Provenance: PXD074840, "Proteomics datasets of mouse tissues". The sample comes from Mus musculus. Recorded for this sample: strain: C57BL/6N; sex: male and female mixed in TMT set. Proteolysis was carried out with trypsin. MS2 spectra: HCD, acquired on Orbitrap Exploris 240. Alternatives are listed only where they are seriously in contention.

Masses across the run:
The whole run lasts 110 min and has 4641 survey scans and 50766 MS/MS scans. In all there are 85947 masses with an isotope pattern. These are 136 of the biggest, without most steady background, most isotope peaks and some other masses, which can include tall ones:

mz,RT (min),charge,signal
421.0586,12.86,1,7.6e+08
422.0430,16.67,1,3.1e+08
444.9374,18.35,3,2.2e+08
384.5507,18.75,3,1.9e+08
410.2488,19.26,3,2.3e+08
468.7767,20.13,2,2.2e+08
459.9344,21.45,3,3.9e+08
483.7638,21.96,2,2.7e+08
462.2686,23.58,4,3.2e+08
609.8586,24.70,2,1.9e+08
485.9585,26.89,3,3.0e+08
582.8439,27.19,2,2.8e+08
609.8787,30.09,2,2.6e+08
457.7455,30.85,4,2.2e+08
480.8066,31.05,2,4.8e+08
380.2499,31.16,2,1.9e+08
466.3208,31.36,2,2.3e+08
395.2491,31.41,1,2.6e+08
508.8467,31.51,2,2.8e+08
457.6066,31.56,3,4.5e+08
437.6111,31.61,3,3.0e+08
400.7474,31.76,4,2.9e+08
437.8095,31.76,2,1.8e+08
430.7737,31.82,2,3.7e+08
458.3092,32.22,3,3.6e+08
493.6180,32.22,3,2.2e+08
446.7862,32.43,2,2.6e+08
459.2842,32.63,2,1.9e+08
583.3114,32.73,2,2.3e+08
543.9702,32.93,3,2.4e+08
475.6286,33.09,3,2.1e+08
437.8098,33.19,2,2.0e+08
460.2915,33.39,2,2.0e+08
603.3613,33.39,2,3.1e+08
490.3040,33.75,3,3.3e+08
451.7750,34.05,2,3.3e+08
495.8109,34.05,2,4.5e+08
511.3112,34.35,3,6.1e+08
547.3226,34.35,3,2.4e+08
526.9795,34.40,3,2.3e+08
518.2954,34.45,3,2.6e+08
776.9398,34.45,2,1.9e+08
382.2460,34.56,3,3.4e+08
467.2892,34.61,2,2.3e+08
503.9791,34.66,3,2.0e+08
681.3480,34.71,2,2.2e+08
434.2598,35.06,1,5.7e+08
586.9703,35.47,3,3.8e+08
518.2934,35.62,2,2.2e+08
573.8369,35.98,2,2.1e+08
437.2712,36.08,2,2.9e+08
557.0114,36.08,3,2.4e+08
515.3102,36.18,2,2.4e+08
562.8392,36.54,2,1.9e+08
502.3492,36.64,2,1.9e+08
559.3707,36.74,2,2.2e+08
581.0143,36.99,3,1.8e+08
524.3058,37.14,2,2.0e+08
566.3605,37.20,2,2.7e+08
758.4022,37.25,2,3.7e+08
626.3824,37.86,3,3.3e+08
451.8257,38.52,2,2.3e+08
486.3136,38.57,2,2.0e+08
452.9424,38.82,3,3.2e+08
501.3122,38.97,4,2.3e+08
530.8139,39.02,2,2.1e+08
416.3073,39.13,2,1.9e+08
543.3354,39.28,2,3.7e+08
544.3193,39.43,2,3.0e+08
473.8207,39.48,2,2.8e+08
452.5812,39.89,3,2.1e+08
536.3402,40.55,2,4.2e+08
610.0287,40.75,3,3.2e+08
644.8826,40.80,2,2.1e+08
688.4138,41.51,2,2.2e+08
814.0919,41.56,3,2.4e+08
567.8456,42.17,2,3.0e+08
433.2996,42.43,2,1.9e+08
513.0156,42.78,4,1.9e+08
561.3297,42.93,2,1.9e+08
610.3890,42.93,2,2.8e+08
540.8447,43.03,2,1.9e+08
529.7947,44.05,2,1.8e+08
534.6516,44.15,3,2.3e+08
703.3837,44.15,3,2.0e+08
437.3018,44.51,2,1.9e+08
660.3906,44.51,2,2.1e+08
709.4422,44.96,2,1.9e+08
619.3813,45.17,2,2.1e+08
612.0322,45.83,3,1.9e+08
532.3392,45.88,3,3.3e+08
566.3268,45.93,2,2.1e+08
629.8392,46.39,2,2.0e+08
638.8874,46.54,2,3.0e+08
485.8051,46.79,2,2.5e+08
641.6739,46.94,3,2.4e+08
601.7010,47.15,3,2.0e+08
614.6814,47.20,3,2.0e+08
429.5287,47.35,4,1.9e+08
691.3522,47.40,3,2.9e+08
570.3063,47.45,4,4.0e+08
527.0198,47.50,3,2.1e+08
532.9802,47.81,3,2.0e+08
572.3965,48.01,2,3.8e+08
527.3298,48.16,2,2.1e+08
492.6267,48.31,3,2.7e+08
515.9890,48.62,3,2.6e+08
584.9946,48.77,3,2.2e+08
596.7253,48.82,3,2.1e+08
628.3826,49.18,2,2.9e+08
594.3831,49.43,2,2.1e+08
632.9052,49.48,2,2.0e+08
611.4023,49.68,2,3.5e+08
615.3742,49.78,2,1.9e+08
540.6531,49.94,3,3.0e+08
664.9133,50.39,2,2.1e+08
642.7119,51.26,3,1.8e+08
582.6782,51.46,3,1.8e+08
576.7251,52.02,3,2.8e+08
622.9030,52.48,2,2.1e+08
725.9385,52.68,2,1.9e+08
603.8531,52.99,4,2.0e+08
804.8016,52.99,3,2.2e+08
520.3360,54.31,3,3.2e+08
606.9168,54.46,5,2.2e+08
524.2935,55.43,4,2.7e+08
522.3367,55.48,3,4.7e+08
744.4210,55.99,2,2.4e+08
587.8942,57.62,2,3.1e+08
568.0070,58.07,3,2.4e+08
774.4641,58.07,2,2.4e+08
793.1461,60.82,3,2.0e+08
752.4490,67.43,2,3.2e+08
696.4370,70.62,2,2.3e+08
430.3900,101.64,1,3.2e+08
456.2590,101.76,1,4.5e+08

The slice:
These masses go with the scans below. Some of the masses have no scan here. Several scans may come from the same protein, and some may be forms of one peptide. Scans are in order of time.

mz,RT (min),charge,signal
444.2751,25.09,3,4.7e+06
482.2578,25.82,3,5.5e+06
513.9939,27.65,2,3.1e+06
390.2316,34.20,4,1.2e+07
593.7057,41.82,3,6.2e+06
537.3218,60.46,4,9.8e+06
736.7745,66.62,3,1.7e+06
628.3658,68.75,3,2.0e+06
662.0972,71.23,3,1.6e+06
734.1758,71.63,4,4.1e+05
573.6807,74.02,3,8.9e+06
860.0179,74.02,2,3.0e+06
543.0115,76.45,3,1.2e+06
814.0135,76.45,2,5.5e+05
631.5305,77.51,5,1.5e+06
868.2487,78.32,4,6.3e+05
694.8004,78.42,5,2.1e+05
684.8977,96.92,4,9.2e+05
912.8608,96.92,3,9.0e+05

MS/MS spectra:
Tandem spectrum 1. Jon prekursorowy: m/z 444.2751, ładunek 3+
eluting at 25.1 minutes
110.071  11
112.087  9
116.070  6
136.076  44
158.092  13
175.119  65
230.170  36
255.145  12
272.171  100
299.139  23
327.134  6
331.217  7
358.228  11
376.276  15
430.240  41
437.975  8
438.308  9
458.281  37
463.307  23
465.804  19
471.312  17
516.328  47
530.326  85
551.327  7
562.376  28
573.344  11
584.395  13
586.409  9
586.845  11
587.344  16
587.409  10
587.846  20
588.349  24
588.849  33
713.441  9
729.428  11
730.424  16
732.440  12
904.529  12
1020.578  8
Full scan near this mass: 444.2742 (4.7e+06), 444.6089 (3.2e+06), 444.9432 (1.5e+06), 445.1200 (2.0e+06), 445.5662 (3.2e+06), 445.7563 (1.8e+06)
Ion assignments: 175.12 (y1 +R); 272.17 (y2 +P); 331.22 (b1 +[+229.1629]-T); 573.34 (b3 +LE); 465.80 (b4++ +K[+229.1629]); 530.33 (b5++ +E); 158.09 (y1-NH3); 255.15 (y2-NH3); 729.43 (LEK[+229.1629]E internal); 112.09 (immonium R-NH3); 230.17 (tag ion)
Potential peptides:
* [+229.1629]-TLEK[+229.1629]EPR (98%)
From: Peroxiredoxin-like 2A (Prxl2a, Q9CYH2)

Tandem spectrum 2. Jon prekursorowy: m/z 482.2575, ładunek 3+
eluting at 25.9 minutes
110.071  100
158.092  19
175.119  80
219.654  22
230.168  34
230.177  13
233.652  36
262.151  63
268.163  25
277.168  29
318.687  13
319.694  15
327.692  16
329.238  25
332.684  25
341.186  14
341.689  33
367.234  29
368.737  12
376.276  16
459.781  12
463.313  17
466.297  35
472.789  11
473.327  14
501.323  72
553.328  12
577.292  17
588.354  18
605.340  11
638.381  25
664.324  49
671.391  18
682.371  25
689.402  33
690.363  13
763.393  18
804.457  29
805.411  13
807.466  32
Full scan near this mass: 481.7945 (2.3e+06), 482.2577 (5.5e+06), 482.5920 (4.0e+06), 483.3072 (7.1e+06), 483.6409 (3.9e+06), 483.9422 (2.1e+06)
Ion assignments: 175.12 (y1 +R); 262.15 (y2 +S); 577.29 (y5 +SLD); 664.32 (y6 +S); 763.39 (y7 +V); 329.24 (b1 +[+229.1629]-V); 466.30 (b2 +H); 233.65 (b2++); 553.33 (b3 +S); 277.17 (b3++); 682.37 (b4 +E); 341.69 (b4++); 158.09 (y1-NH3); 268.16 (b3-H2O++); 332.68 (b4-H2O++); 110.07 (immonium H); 230.17 (tag ion)
Potential peptides:
* [+229.1629]-VHSEVSSLDSR (99%)
From: Acyl-coenzyme A thioesterase 9, mitochondrial (Acot9, Q9R0X4)

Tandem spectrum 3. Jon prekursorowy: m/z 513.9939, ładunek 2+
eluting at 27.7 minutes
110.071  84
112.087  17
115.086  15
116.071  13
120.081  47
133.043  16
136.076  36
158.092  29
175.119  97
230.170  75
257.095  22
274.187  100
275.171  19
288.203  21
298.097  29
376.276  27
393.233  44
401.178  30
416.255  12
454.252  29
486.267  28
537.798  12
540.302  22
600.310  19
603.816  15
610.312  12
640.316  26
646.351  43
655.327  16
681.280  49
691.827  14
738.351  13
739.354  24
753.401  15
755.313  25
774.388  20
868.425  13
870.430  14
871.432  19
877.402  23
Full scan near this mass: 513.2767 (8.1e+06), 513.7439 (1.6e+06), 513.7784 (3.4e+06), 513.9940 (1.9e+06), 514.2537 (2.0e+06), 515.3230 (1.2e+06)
Ion assignments: none made
Potential peptides: unassigned

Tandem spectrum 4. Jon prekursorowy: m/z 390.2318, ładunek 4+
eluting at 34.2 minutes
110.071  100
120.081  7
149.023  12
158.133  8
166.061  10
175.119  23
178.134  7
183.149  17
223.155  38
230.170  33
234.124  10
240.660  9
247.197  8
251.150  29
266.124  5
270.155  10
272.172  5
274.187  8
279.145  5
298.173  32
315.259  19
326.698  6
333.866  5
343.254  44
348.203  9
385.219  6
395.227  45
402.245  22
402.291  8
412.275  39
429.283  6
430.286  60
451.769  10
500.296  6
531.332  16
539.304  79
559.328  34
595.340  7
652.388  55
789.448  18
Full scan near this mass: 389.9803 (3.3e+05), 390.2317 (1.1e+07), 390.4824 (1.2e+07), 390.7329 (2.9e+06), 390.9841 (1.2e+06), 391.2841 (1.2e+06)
Ion assignments: 175.12 (y1 +R); 274.19 (y2 +V); 402.25 (y3 +Q); 539.30 (y4 +H); 270.16 (y4++); 652.39 (y5 +I); 326.70 (y5++); 789.45 (y6 +H); 395.23 (y6++); 451.77 (y7++ +L); 500.30 (y8++ +P); 333.87 (y8+++); 343.25 (b1 +[+229.1629]-I); 430.29 (b2 +S); 559.33 (b3 +E); 385.22 (y3-NH3); 412.28 (b2-H2O); 315.26 (a1); 402.29 (a2); 531.33 (a3); 223.16 (LH-CO internal); 251.15 (LH internal); 266.12 (HQ internal); 348.20 (PLH internal); 110.07 (immonium H); 230.17 (tag ion)
Potential peptides:
* [+229.1629]-ISEPLHIHQVR (99%)
From: Acyl-coenzyme A thioesterase 9, mitochondrial (Acot9, Q9R0X4)

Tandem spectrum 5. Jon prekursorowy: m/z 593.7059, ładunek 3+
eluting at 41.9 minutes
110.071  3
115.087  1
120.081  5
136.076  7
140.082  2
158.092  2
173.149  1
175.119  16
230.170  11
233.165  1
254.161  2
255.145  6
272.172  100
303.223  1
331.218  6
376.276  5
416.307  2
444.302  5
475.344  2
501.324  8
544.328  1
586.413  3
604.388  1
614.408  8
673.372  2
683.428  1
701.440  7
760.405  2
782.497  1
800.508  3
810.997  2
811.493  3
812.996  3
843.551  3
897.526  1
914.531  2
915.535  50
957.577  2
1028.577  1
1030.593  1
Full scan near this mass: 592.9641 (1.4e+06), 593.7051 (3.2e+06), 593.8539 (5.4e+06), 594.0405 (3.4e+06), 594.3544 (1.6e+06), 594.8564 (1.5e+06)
Ion assignments: 376.28 (y1 +K[+229.1629]); 614.41 (y7-NH3++); 1028.58 (b8-H2O); 230.17 (tag ion)
Potential peptides:
* [+229.1629]-SMSTPVTLK[+229.1629]K[+229.1629] (40%)
From: Acyl-coenzyme A thioesterase 9, mitochondrial (Acot9, Q9R0X4) (or a close relative), if the peptide is right

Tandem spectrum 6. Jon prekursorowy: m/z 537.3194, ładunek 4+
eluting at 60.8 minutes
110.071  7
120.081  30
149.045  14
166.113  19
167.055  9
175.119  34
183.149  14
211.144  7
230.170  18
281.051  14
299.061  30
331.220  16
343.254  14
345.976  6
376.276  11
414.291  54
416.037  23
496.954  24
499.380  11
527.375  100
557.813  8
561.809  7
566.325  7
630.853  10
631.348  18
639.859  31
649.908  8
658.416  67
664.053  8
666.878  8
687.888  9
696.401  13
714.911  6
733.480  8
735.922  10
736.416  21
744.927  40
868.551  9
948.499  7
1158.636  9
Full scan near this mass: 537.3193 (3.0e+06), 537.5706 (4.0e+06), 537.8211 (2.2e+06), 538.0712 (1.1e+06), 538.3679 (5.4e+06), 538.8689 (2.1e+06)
Ion assignments: 175.12 (y1 +R); 331.22 (y2 +R); 166.11 (y2++); 566.33 (y7++); 639.86 (y8++ +F); 696.40 (y9++ +L); 744.93 (y10++ +P); 496.95 (y10+++); 343.25 (b1 +[+229.1629]-I); 414.29 (b2 +A); 527.38 (b3 +L); 658.42 (b4 +M); 868.55 (b6 +PL); 557.81 (y7-NH3++); 630.85 (y8-H2O++); 631.35 (y8-NH3++); 687.89 (y9-NH3++); 735.92 (y10-H2O++); 736.42 (y10-NH3++); 499.38 (a3); 183.15 (PL-CO internal); 211.14 (PL internal); 120.08 (immonium F); 230.17 (tag ion)
Potential peptides:
* [+229.1629]-IALMPLFQAEK[+229.1629]DRR (99%)
From: NADH dehydrogenase [ubiquinone] 1 alpha subcomplex subunit 13 (Ndufa13, Q9ERS2)

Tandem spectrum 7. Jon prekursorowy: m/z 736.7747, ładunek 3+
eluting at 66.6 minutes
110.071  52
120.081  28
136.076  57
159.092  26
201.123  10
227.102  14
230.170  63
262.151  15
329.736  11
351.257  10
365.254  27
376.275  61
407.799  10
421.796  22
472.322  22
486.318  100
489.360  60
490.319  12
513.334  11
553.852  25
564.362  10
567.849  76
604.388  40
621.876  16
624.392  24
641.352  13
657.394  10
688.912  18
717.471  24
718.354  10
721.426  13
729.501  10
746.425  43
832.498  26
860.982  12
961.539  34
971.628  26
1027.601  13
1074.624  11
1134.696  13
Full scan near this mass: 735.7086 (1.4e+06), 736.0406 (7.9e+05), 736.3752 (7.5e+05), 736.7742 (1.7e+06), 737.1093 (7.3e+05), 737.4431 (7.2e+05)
Ion assignments: 376.28 (y1 +K[+229.1629]); 489.36 (y2 +L); 604.39 (y3 +D); 717.47 (y4 +I); 832.50 (y5 +D); 961.54 (y6 +E); 1074.62 (y7 +L); 329.74 (b2++ +[+229.1629]-K[+229.1629]A); 729.50 (b3 +A); 365.25 (b3++); 421.80 (b4++ +L); 971.63 (b5 +E); 486.32 (b5++); 1134.70 (b6 +Y); 567.85 (b6++); 624.39 (b7++ +L); 688.91 (b8++ +E); 746.43 (b9++ +D); 136.08 (immonium Y); 230.17 (tag ion)
Potential peptides:
* [+229.1629]-K[+229.1629]AALEYLEDIDLK[+229.1629] (99%)
From: Peroxiredoxin-like 2A (Prxl2a, Q9CYH2)

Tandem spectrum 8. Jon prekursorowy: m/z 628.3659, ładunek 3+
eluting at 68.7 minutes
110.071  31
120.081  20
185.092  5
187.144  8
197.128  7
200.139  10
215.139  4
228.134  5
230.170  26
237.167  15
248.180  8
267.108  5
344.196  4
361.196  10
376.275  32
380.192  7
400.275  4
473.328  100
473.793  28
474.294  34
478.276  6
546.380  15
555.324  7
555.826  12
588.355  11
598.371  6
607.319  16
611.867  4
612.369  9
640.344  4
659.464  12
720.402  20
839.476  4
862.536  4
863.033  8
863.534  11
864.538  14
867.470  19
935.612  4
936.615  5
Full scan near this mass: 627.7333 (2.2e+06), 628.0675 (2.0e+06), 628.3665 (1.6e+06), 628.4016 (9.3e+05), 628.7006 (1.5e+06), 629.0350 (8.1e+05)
Ion assignments: 376.28 (y1 +K[+229.1629]); 473.33 (y2 +P); 237.17 (y2++); 588.36 (y3 +D); 228.13 (b2 +NI); 478.28 (b4 +IH); 607.32 (b5 +E); 720.40 (b6 +L); 867.47 (b7 +F); 200.14 (a2); 839.48 (a7); 187.14 (LT-CO internal); 197.13 (LT-H2O internal); 215.14 (LT internal); 267.11 (HE internal); 380.19 (IHE internal); 110.07 (immonium H); 120.08 (immonium F); 230.17 (tag ion)
Potential peptides:
* NIIHELFLTTLDPK[+229.1629] (99%)
From: Acyl-coenzyme A thioesterase 9, mitochondrial (Acot9, Q9R0X4)

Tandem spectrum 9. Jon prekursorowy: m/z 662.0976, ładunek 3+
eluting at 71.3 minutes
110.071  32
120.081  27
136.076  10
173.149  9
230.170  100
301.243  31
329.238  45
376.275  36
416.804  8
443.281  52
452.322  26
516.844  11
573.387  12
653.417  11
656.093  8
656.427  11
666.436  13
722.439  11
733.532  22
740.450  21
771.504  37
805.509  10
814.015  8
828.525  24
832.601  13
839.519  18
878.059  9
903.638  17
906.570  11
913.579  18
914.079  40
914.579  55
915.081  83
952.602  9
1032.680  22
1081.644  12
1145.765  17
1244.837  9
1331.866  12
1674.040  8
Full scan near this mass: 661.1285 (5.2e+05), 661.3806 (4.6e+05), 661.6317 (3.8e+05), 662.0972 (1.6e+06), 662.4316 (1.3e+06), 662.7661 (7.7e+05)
Ion assignments: 376.28 (y1 +K[+229.1629]); 733.53 (y2 +K[+229.1629]); 832.60 (y3 +V); 416.80 (y3++); 903.64 (y4 +A); 452.32 (y4++); 1032.68 (y5 +E); 516.84 (y5++); 1145.77 (y6 +L); 573.39 (y6++); 1244.84 (y7 +V); 1331.87 (y8 +S); 666.44 (y8++); 771.50 (y10++ +PL); 828.53 (y11++ +N); 329.24 (b1 +[+229.1629]-V); 443.28 (b2 +N); 653.42 (b4 +PL); 740.45 (b5 +S); 839.52 (b6 +V); 952.60 (b7 +L); 1081.64 (b8 +E); 722.44 (b5-H2O); 301.24 (a1); 656.09 (precursor-H2O+++); 656.43 (precursor-NH3+++); 230.17 (tag ion)
Potential peptides:
* [+229.1629]-VNPLSVLEAVK[+229.1629]K[+229.1629] (99%)
From: Peroxiredoxin-like 2A (Prxl2a, Q9CYH2)

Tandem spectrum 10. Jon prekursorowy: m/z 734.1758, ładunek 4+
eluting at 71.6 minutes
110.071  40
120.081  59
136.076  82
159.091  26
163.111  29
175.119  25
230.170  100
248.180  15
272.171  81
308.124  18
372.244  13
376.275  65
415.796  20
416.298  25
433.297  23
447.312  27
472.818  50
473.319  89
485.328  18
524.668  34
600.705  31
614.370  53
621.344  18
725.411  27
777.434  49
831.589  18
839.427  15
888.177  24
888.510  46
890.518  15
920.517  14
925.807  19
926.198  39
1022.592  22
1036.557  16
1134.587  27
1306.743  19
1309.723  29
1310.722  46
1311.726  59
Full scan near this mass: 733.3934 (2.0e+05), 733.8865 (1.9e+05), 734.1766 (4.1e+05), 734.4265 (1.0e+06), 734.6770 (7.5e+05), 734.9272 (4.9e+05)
Ion assignments: 175.12 (y1 +R); 272.17 (y2 +P); 524.67 (y9+++); 600.71 (y11+++ +ID); 1022.59 (y13++ +ED); 372.24 (b2 +[+229.1629]-AA); 485.33 (b3 +L); 614.37 (b4 +E); 777.43 (b5 +Y); 890.52 (b6 +L); 1134.59 (b8 +ED); 888.18 (b17+++); 136.08 (immonium Y); 230.17 (tag ion); 888.51 (b17+++ iso1)
Potential peptides:
* [+229.1629]-AALEYLEDIDLK[+229.1629]TLEK[+229.1629]EPR (99%)
From: Peroxiredoxin-like 2A (Prxl2a, Q9CYH2)

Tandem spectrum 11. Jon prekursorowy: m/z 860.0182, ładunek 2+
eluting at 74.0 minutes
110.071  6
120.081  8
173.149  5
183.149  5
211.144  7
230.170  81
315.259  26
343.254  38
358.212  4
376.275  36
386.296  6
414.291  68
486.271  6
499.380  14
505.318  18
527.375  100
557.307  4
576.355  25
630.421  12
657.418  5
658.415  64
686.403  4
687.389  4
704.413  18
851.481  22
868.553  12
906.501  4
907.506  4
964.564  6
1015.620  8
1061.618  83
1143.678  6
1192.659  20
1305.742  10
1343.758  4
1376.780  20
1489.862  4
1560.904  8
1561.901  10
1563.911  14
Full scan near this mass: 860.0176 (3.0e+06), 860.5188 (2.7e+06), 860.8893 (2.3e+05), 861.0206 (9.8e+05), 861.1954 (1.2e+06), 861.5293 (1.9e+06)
Compared with scan 6, the neutral mass is about 427.23 Da lighter. The peaks in common include scan 6's b1, b2, b3, b4 and b6.
Ion assignments: 376.28 (y1 +K[+229.1629]); 505.32 (y2 +E); 576.36 (y3 +A); 704.41 (y4 +Q); 851.48 (y5 +F); 964.56 (y6 +L); 1061.62 (y7 +P); 1192.66 (y8 +M); 1305.74 (y9 +L); 1376.78 (y10 +A); 343.25 (b1 +[+229.1629]-I); 414.29 (b2 +A); 527.38 (b3 +L); 658.42 (b4 +M); 868.55 (b6 +PL); 1015.62 (b7 +F); 1143.68 (b8 +Q); 1343.76 (b10 +AE); 686.40 (y4-H2O); 687.39 (y4-NH3); 315.26 (a1); 386.30 (a2); 499.38 (a3); 630.42 (a4); 183.15 (PL-CO internal); 211.14 (PL internal); 358.21 (PLF internal); 486.27 (PLFQ internal); 557.31 (PLFQA internal); 120.08 (immonium F); 230.17 (tag ion)
Potential peptides:
* [+229.1629]-IALMPLFQAEK[+229.1629] (99%)
From: NADH dehydrogenase [ubiquinone] 1 alpha subcomplex subunit 13 (Ndufa13, Q9ERS2)

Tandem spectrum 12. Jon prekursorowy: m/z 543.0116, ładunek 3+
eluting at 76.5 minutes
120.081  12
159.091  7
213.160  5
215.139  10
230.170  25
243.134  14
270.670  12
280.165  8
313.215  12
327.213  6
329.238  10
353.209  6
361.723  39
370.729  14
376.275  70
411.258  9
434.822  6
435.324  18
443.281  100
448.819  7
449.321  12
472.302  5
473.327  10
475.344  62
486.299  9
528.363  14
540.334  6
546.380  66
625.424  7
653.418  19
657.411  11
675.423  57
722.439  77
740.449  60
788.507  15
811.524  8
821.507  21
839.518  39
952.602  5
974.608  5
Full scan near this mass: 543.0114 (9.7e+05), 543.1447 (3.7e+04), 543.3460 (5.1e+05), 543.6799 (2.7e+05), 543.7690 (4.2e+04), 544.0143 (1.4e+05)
Against scan 9, this peptide measures about 357.26 Da lighter. Shared peaks include scan 9's b1, b2, b4, b5, b6, b7 and y1. Shifted by that mass: that scan's y3 to 475.34 (y2 here), y4 to 546.38 (y3 here), y5 to 675.42 (y4 here), y6 to 788.51 (y5 here), y8 to 974.61 (y7 here).
Ion assignments: 376.28 (y1 +K[+229.1629]); 475.34 (y2 +V); 546.38 (y3 +A); 675.42 (y4 +E); 788.51 (y5 +L); 974.61 (y7 +SV); 329.24 (b1 +[+229.1629]-V); 443.28 (b2 +N); 540.33 (b3 +P); 653.42 (b4 +L); 740.45 (b5 +S); 839.52 (b6 +V); 952.60 (b7 +L); 657.41 (y4-H2O); 722.44 (b5-H2O); 821.51 (b6-H2O); 625.42 (a4); 811.52 (a6); 213.16 (VL internal); 215.14 (LE-CO internal); 243.13 (LE internal); 230.17 (tag ion)
Potential peptides:
* [+229.1629]-VNPLSVLEAVK[+229.1629] (99%)
From: Peroxiredoxin-like 2A (Prxl2a, Q9CYH2)

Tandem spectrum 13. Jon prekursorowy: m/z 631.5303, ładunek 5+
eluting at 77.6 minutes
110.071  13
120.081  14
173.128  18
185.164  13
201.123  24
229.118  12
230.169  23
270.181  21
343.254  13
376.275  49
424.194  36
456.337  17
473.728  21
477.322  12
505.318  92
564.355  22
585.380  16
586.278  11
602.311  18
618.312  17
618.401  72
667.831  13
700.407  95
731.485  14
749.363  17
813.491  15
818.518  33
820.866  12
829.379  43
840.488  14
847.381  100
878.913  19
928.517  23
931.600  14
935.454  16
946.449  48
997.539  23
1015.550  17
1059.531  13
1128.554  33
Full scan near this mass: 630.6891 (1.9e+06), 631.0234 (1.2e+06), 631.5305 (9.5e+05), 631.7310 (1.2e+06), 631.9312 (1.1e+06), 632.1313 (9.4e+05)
Ion assignments: 376.28 (y1 +K[+229.1629]); 477.32 (y2 +T); 564.36 (y3 +S); 602.31 (y8++); 667.83 (y9++ +M); 749.36 (y10++ +Y); 829.38 (y11++ +C[+57.0215]); 878.91 (y12++ +V); 586.28 (y12+++); 935.45 (y13++ +L); 343.25 (b1 +[+229.1629]-I); 456.34 (b2 +L); 585.38 (b3 +E); 700.41 (b4 +D); 813.49 (b5 +L); 928.52 (b6 +D); 1015.55 (b7 +S); 820.87 (y11-NH3++); 997.54 (b7-H2O); 173.13 (SL-CO internal); 201.12 (SL internal); 229.12 (DL internal); 270.18 (LGV internal); 110.07 (immonium H); 230.17 (tag ion)
Potential peptides:
* [+229.1629]-ILEDLDSLGVLVC[+57.0215]YMHNHNHSTK[+229.1629] (99%)
From: Acyl-coenzyme A thioesterase 9, mitochondrial (Acot9, Q9R0X4)

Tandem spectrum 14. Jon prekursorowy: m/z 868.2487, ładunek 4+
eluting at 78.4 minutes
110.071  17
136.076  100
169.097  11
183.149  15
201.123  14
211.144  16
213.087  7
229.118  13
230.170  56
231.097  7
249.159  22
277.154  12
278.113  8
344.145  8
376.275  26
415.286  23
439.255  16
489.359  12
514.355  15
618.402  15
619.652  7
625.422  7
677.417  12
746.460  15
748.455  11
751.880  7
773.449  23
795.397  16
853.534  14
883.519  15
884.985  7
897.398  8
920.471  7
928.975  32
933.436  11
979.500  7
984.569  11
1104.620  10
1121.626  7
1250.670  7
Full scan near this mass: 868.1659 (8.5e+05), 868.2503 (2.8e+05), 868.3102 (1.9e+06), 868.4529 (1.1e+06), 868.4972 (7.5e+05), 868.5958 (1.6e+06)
Ion assignments: 376.28 (y1 +K[+229.1629]); 773.45 (y4 +PNW); 884.99 (b13++); 230.17 (tag ion)
Potential peptides:
* [+229.1629]-TLQILRENLEEEAIIMK[+229.1629]DVPNWK[+229.1629] (60%)
From: NADH dehydrogenase [ubiquinone] 1 alpha subcomplex subunit 13 (Ndufa13, Q9ERS2), if the peptide is right

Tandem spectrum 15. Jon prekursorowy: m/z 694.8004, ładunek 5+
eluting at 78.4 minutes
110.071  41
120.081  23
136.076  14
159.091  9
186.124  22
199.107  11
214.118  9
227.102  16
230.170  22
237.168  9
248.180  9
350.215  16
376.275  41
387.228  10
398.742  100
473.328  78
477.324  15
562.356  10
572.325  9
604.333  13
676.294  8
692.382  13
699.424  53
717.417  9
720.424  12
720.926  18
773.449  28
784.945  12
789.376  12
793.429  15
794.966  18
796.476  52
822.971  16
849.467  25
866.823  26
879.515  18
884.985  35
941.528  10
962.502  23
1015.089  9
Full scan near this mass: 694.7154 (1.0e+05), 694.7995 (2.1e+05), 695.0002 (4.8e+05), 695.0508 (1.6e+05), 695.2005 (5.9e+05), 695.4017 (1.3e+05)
Ion assignments: 376.28 (y1 +K[+229.1629]); 562.36 (y2 +W); 773.45 (y4 +PN); 387.23 (y4++); 794.97 (y9++); 720.42 (b10++); 784.95 (b11++ +E); 849.47 (b12++ +E); 884.99 (b13++ +A); 941.53 (b14++ +I); 866.82 (b18+++); 604.33 (MK[+229.1629]D internal); 717.42 (IMK[+229.1629]D internal); 159.09 (immonium W); 230.17 (tag ion); 720.93 (b10++ iso1)
Potential peptides:
* [+229.1629]-TLQILRENLEEEAIIMK[+229.1629]DVPNWK[+229.1629] (90%)
From: NADH dehydrogenase [ubiquinone] 1 alpha subcomplex subunit 13 (Ndufa13, Q9ERS2)

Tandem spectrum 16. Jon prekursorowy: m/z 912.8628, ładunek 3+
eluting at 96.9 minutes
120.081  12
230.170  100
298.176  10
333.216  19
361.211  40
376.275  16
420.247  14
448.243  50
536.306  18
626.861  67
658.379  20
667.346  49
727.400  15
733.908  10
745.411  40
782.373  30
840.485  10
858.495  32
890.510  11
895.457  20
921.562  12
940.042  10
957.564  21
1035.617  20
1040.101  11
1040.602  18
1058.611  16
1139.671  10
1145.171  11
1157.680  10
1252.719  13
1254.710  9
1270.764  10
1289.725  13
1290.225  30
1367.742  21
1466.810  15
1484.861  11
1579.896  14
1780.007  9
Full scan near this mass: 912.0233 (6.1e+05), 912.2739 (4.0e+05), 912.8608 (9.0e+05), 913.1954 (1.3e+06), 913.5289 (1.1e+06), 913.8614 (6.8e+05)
Ion assignments: 376.28 (y1 +K[+229.1629]); 536.31 (y2 +C[+57.0215]); 667.35 (y3 +M); 782.37 (y4 +D); 895.46 (y5 +I); 1252.72 (y6 +K[+229.1629]); 626.86 (y6++); 1367.74 (y7 +D); 1466.81 (y8 +V); 733.91 (y8++); 1579.90 (y9 +L); 1780.01 (y11 +TV); 890.51 (y11++); 940.04 (y12++ +V); 1040.10 (y14++ +SI); 1145.17 (y16++ +PL); 361.21 (b1 +[+229.1629]-M); 448.24 (b2 +S); 658.38 (b4 +PL); 745.41 (b5 +S); 858.50 (b6 +I); 957.56 (b7 +V); 1058.61 (b8 +T); 1157.68 (b9 +V); 1270.76 (b10 +L); 1484.86 (b12 +VD); 921.56 (b13++ +K[+229.1629]); 1035.62 (b15++ +ID); 727.40 (b5-H2O); 840.49 (b6-H2O); 1040.60 (b8-H2O); 1139.67 (b9-H2O); 333.22 (a1); 420.25 (a2); 298.18 (SPL internal); 230.17 (tag ion)
Potential peptides:
* [+229.1629]-MSPLSIVTVLVDK[+229.1629]IDMC[+57.0215]K[+229.1629] (99%)
From: Acyl-coenzyme A thioesterase 9, mitochondrial (Acot9, Q9R0X4)

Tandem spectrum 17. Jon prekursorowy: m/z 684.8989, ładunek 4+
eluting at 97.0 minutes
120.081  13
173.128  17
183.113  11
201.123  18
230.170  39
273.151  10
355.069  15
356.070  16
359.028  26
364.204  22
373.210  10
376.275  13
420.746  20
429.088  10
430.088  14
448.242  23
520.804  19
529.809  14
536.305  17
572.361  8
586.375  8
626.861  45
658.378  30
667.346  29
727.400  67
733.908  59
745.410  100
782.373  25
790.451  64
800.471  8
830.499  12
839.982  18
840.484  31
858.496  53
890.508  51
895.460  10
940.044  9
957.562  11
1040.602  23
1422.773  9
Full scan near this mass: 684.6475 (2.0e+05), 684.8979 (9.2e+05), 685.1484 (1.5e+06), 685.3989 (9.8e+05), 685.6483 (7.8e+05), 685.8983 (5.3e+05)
Same neutral mass as scan 16, in a different charge state and at about the same time. The peaks in common include scan 16's y2, y3, y4, y5, y6++, y8++, y11++ and y12++.
Ion assignments: 376.28 (y1 +K[+229.1629]); 536.31 (y2 +C[+57.0215]); 667.35 (y3 +M); 782.37 (y4 +D); 895.46 (y5 +I); 626.86 (y6++ +K[+229.1629]); 733.91 (y8++ +VD); 790.45 (y9++ +L); 839.98 (y10++ +V); 890.51 (y11++ +T); 940.04 (y12++ +V); 448.24 (b2 +[+229.1629]-MS); 658.38 (b4 +PL); 745.41 (b5 +S); 858.50 (b6 +I); 957.56 (b7 +V); 727.40 (b5-H2O); 840.48 (b6-H2O); 1040.60 (b8-H2O); 830.50 (a6); 173.13 (LS-CO internal); 183.11 (LS-H2O internal); 201.12 (LS internal); 572.36 (VDK[+229.1629] internal); 586.38 (DK[+229.1629]I internal); 230.17 (tag ion)
Potential peptides:
* [+229.1629]-MSPLSIVTVLVDK[+229.1629]IDMC[+57.0215]K[+229.1629] (99%)
From: Acyl-coenzyme A thioesterase 9, mitochondrial (Acot9, Q9R0X4)

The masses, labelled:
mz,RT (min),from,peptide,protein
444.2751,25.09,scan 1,[+229.1629]-TLEK[+229.1629]EPR,Prxl2a
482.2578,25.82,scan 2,[+229.1629]-VHSEVSSLDSR,Acot9
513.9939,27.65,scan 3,unlabelled,-
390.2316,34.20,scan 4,[+229.1629]-ISEPLHIHQVR,Acot9
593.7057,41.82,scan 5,[+229.1629]-SMSTPVTLK[+229.1629]K[+229.1629] (only a guess),"Acot9 (or a close relative), if the peptide is right"
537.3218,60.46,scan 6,[+229.1629]-IALMPLFQAEK[+229.1629]DRR,Ndufa13
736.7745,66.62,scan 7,[+229.1629]-K[+229.1629]AALEYLEDIDLK[+229.1629],Prxl2a
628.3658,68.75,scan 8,NIIHELFLTTLDPK[+229.1629],Acot9
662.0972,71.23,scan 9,[+229.1629]-VNPLSVLEAVK[+229.1629]K[+229.1629],Prxl2a
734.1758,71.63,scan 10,[+229.1629]-AALEYLEDIDLK[+229.1629]TLEK[+229.1629]EPR,Prxl2a
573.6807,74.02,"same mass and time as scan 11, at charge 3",[+229.1629]-IALMPLFQAEK[+229.1629],Ndufa13
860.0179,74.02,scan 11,[+229.1629]-IALMPLFQAEK[+229.1629],Ndufa13
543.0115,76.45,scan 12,[+229.1629]-VNPLSVLEAVK[+229.1629],Prxl2a
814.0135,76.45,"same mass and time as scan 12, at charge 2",[+229.1629]-VNPLSVLEAVK[+229.1629],Prxl2a
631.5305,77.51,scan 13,[+229.1629]-ILEDLDSLGVLVC[+57.0215]YMHNHNHSTK[+229.1629],Acot9
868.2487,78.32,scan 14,[+229.1629]-TLQILRENLEEEAIIMK[+229.1629]DVPNWK[+229.1629] (uncertain),"Ndufa13, if the peptide is right"
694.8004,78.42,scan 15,[+229.1629]-TLQILRENLEEEAIIMK[+229.1629]DVPNWK[+229.1629],Ndufa13
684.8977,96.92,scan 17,[+229.1629]-MSPLSIVTVLVDK[+229.1629]IDMC[+57.0215]K[+229.1629],Acot9
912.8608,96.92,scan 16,[+229.1629]-MSPLSIVTVLVDK[+229.1629]IDMC[+57.0215]K[+229.1629],Acot9

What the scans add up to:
- Scans 1, 7, 9, 10 and 12: 5 peptides of Peroxiredoxin-like 2A (Prxl2a, Q9CYH2). These scans cover residues 32-51 and 196-207 of its 218 residues.
- Scans 2, 4, 8, 13, 16 and 17: 5 peptides of Acyl-coenzyme A thioesterase 9, mitochondrial (Acot9, Q9R0X4). These scans cover residues 30-40, 115-155, 259-272 and 373-383 of its 439 residues. Scan 5 may belong here too.
- Scans 6, 11 and 15: 3 peptides of NADH dehydrogenase [ubiquinone] 1 alpha subcomplex subunit 13 (Ndufa13, Q9ERS2). These scans cover residues 69-105 of its 144 residues. Scan 14 may belong here too.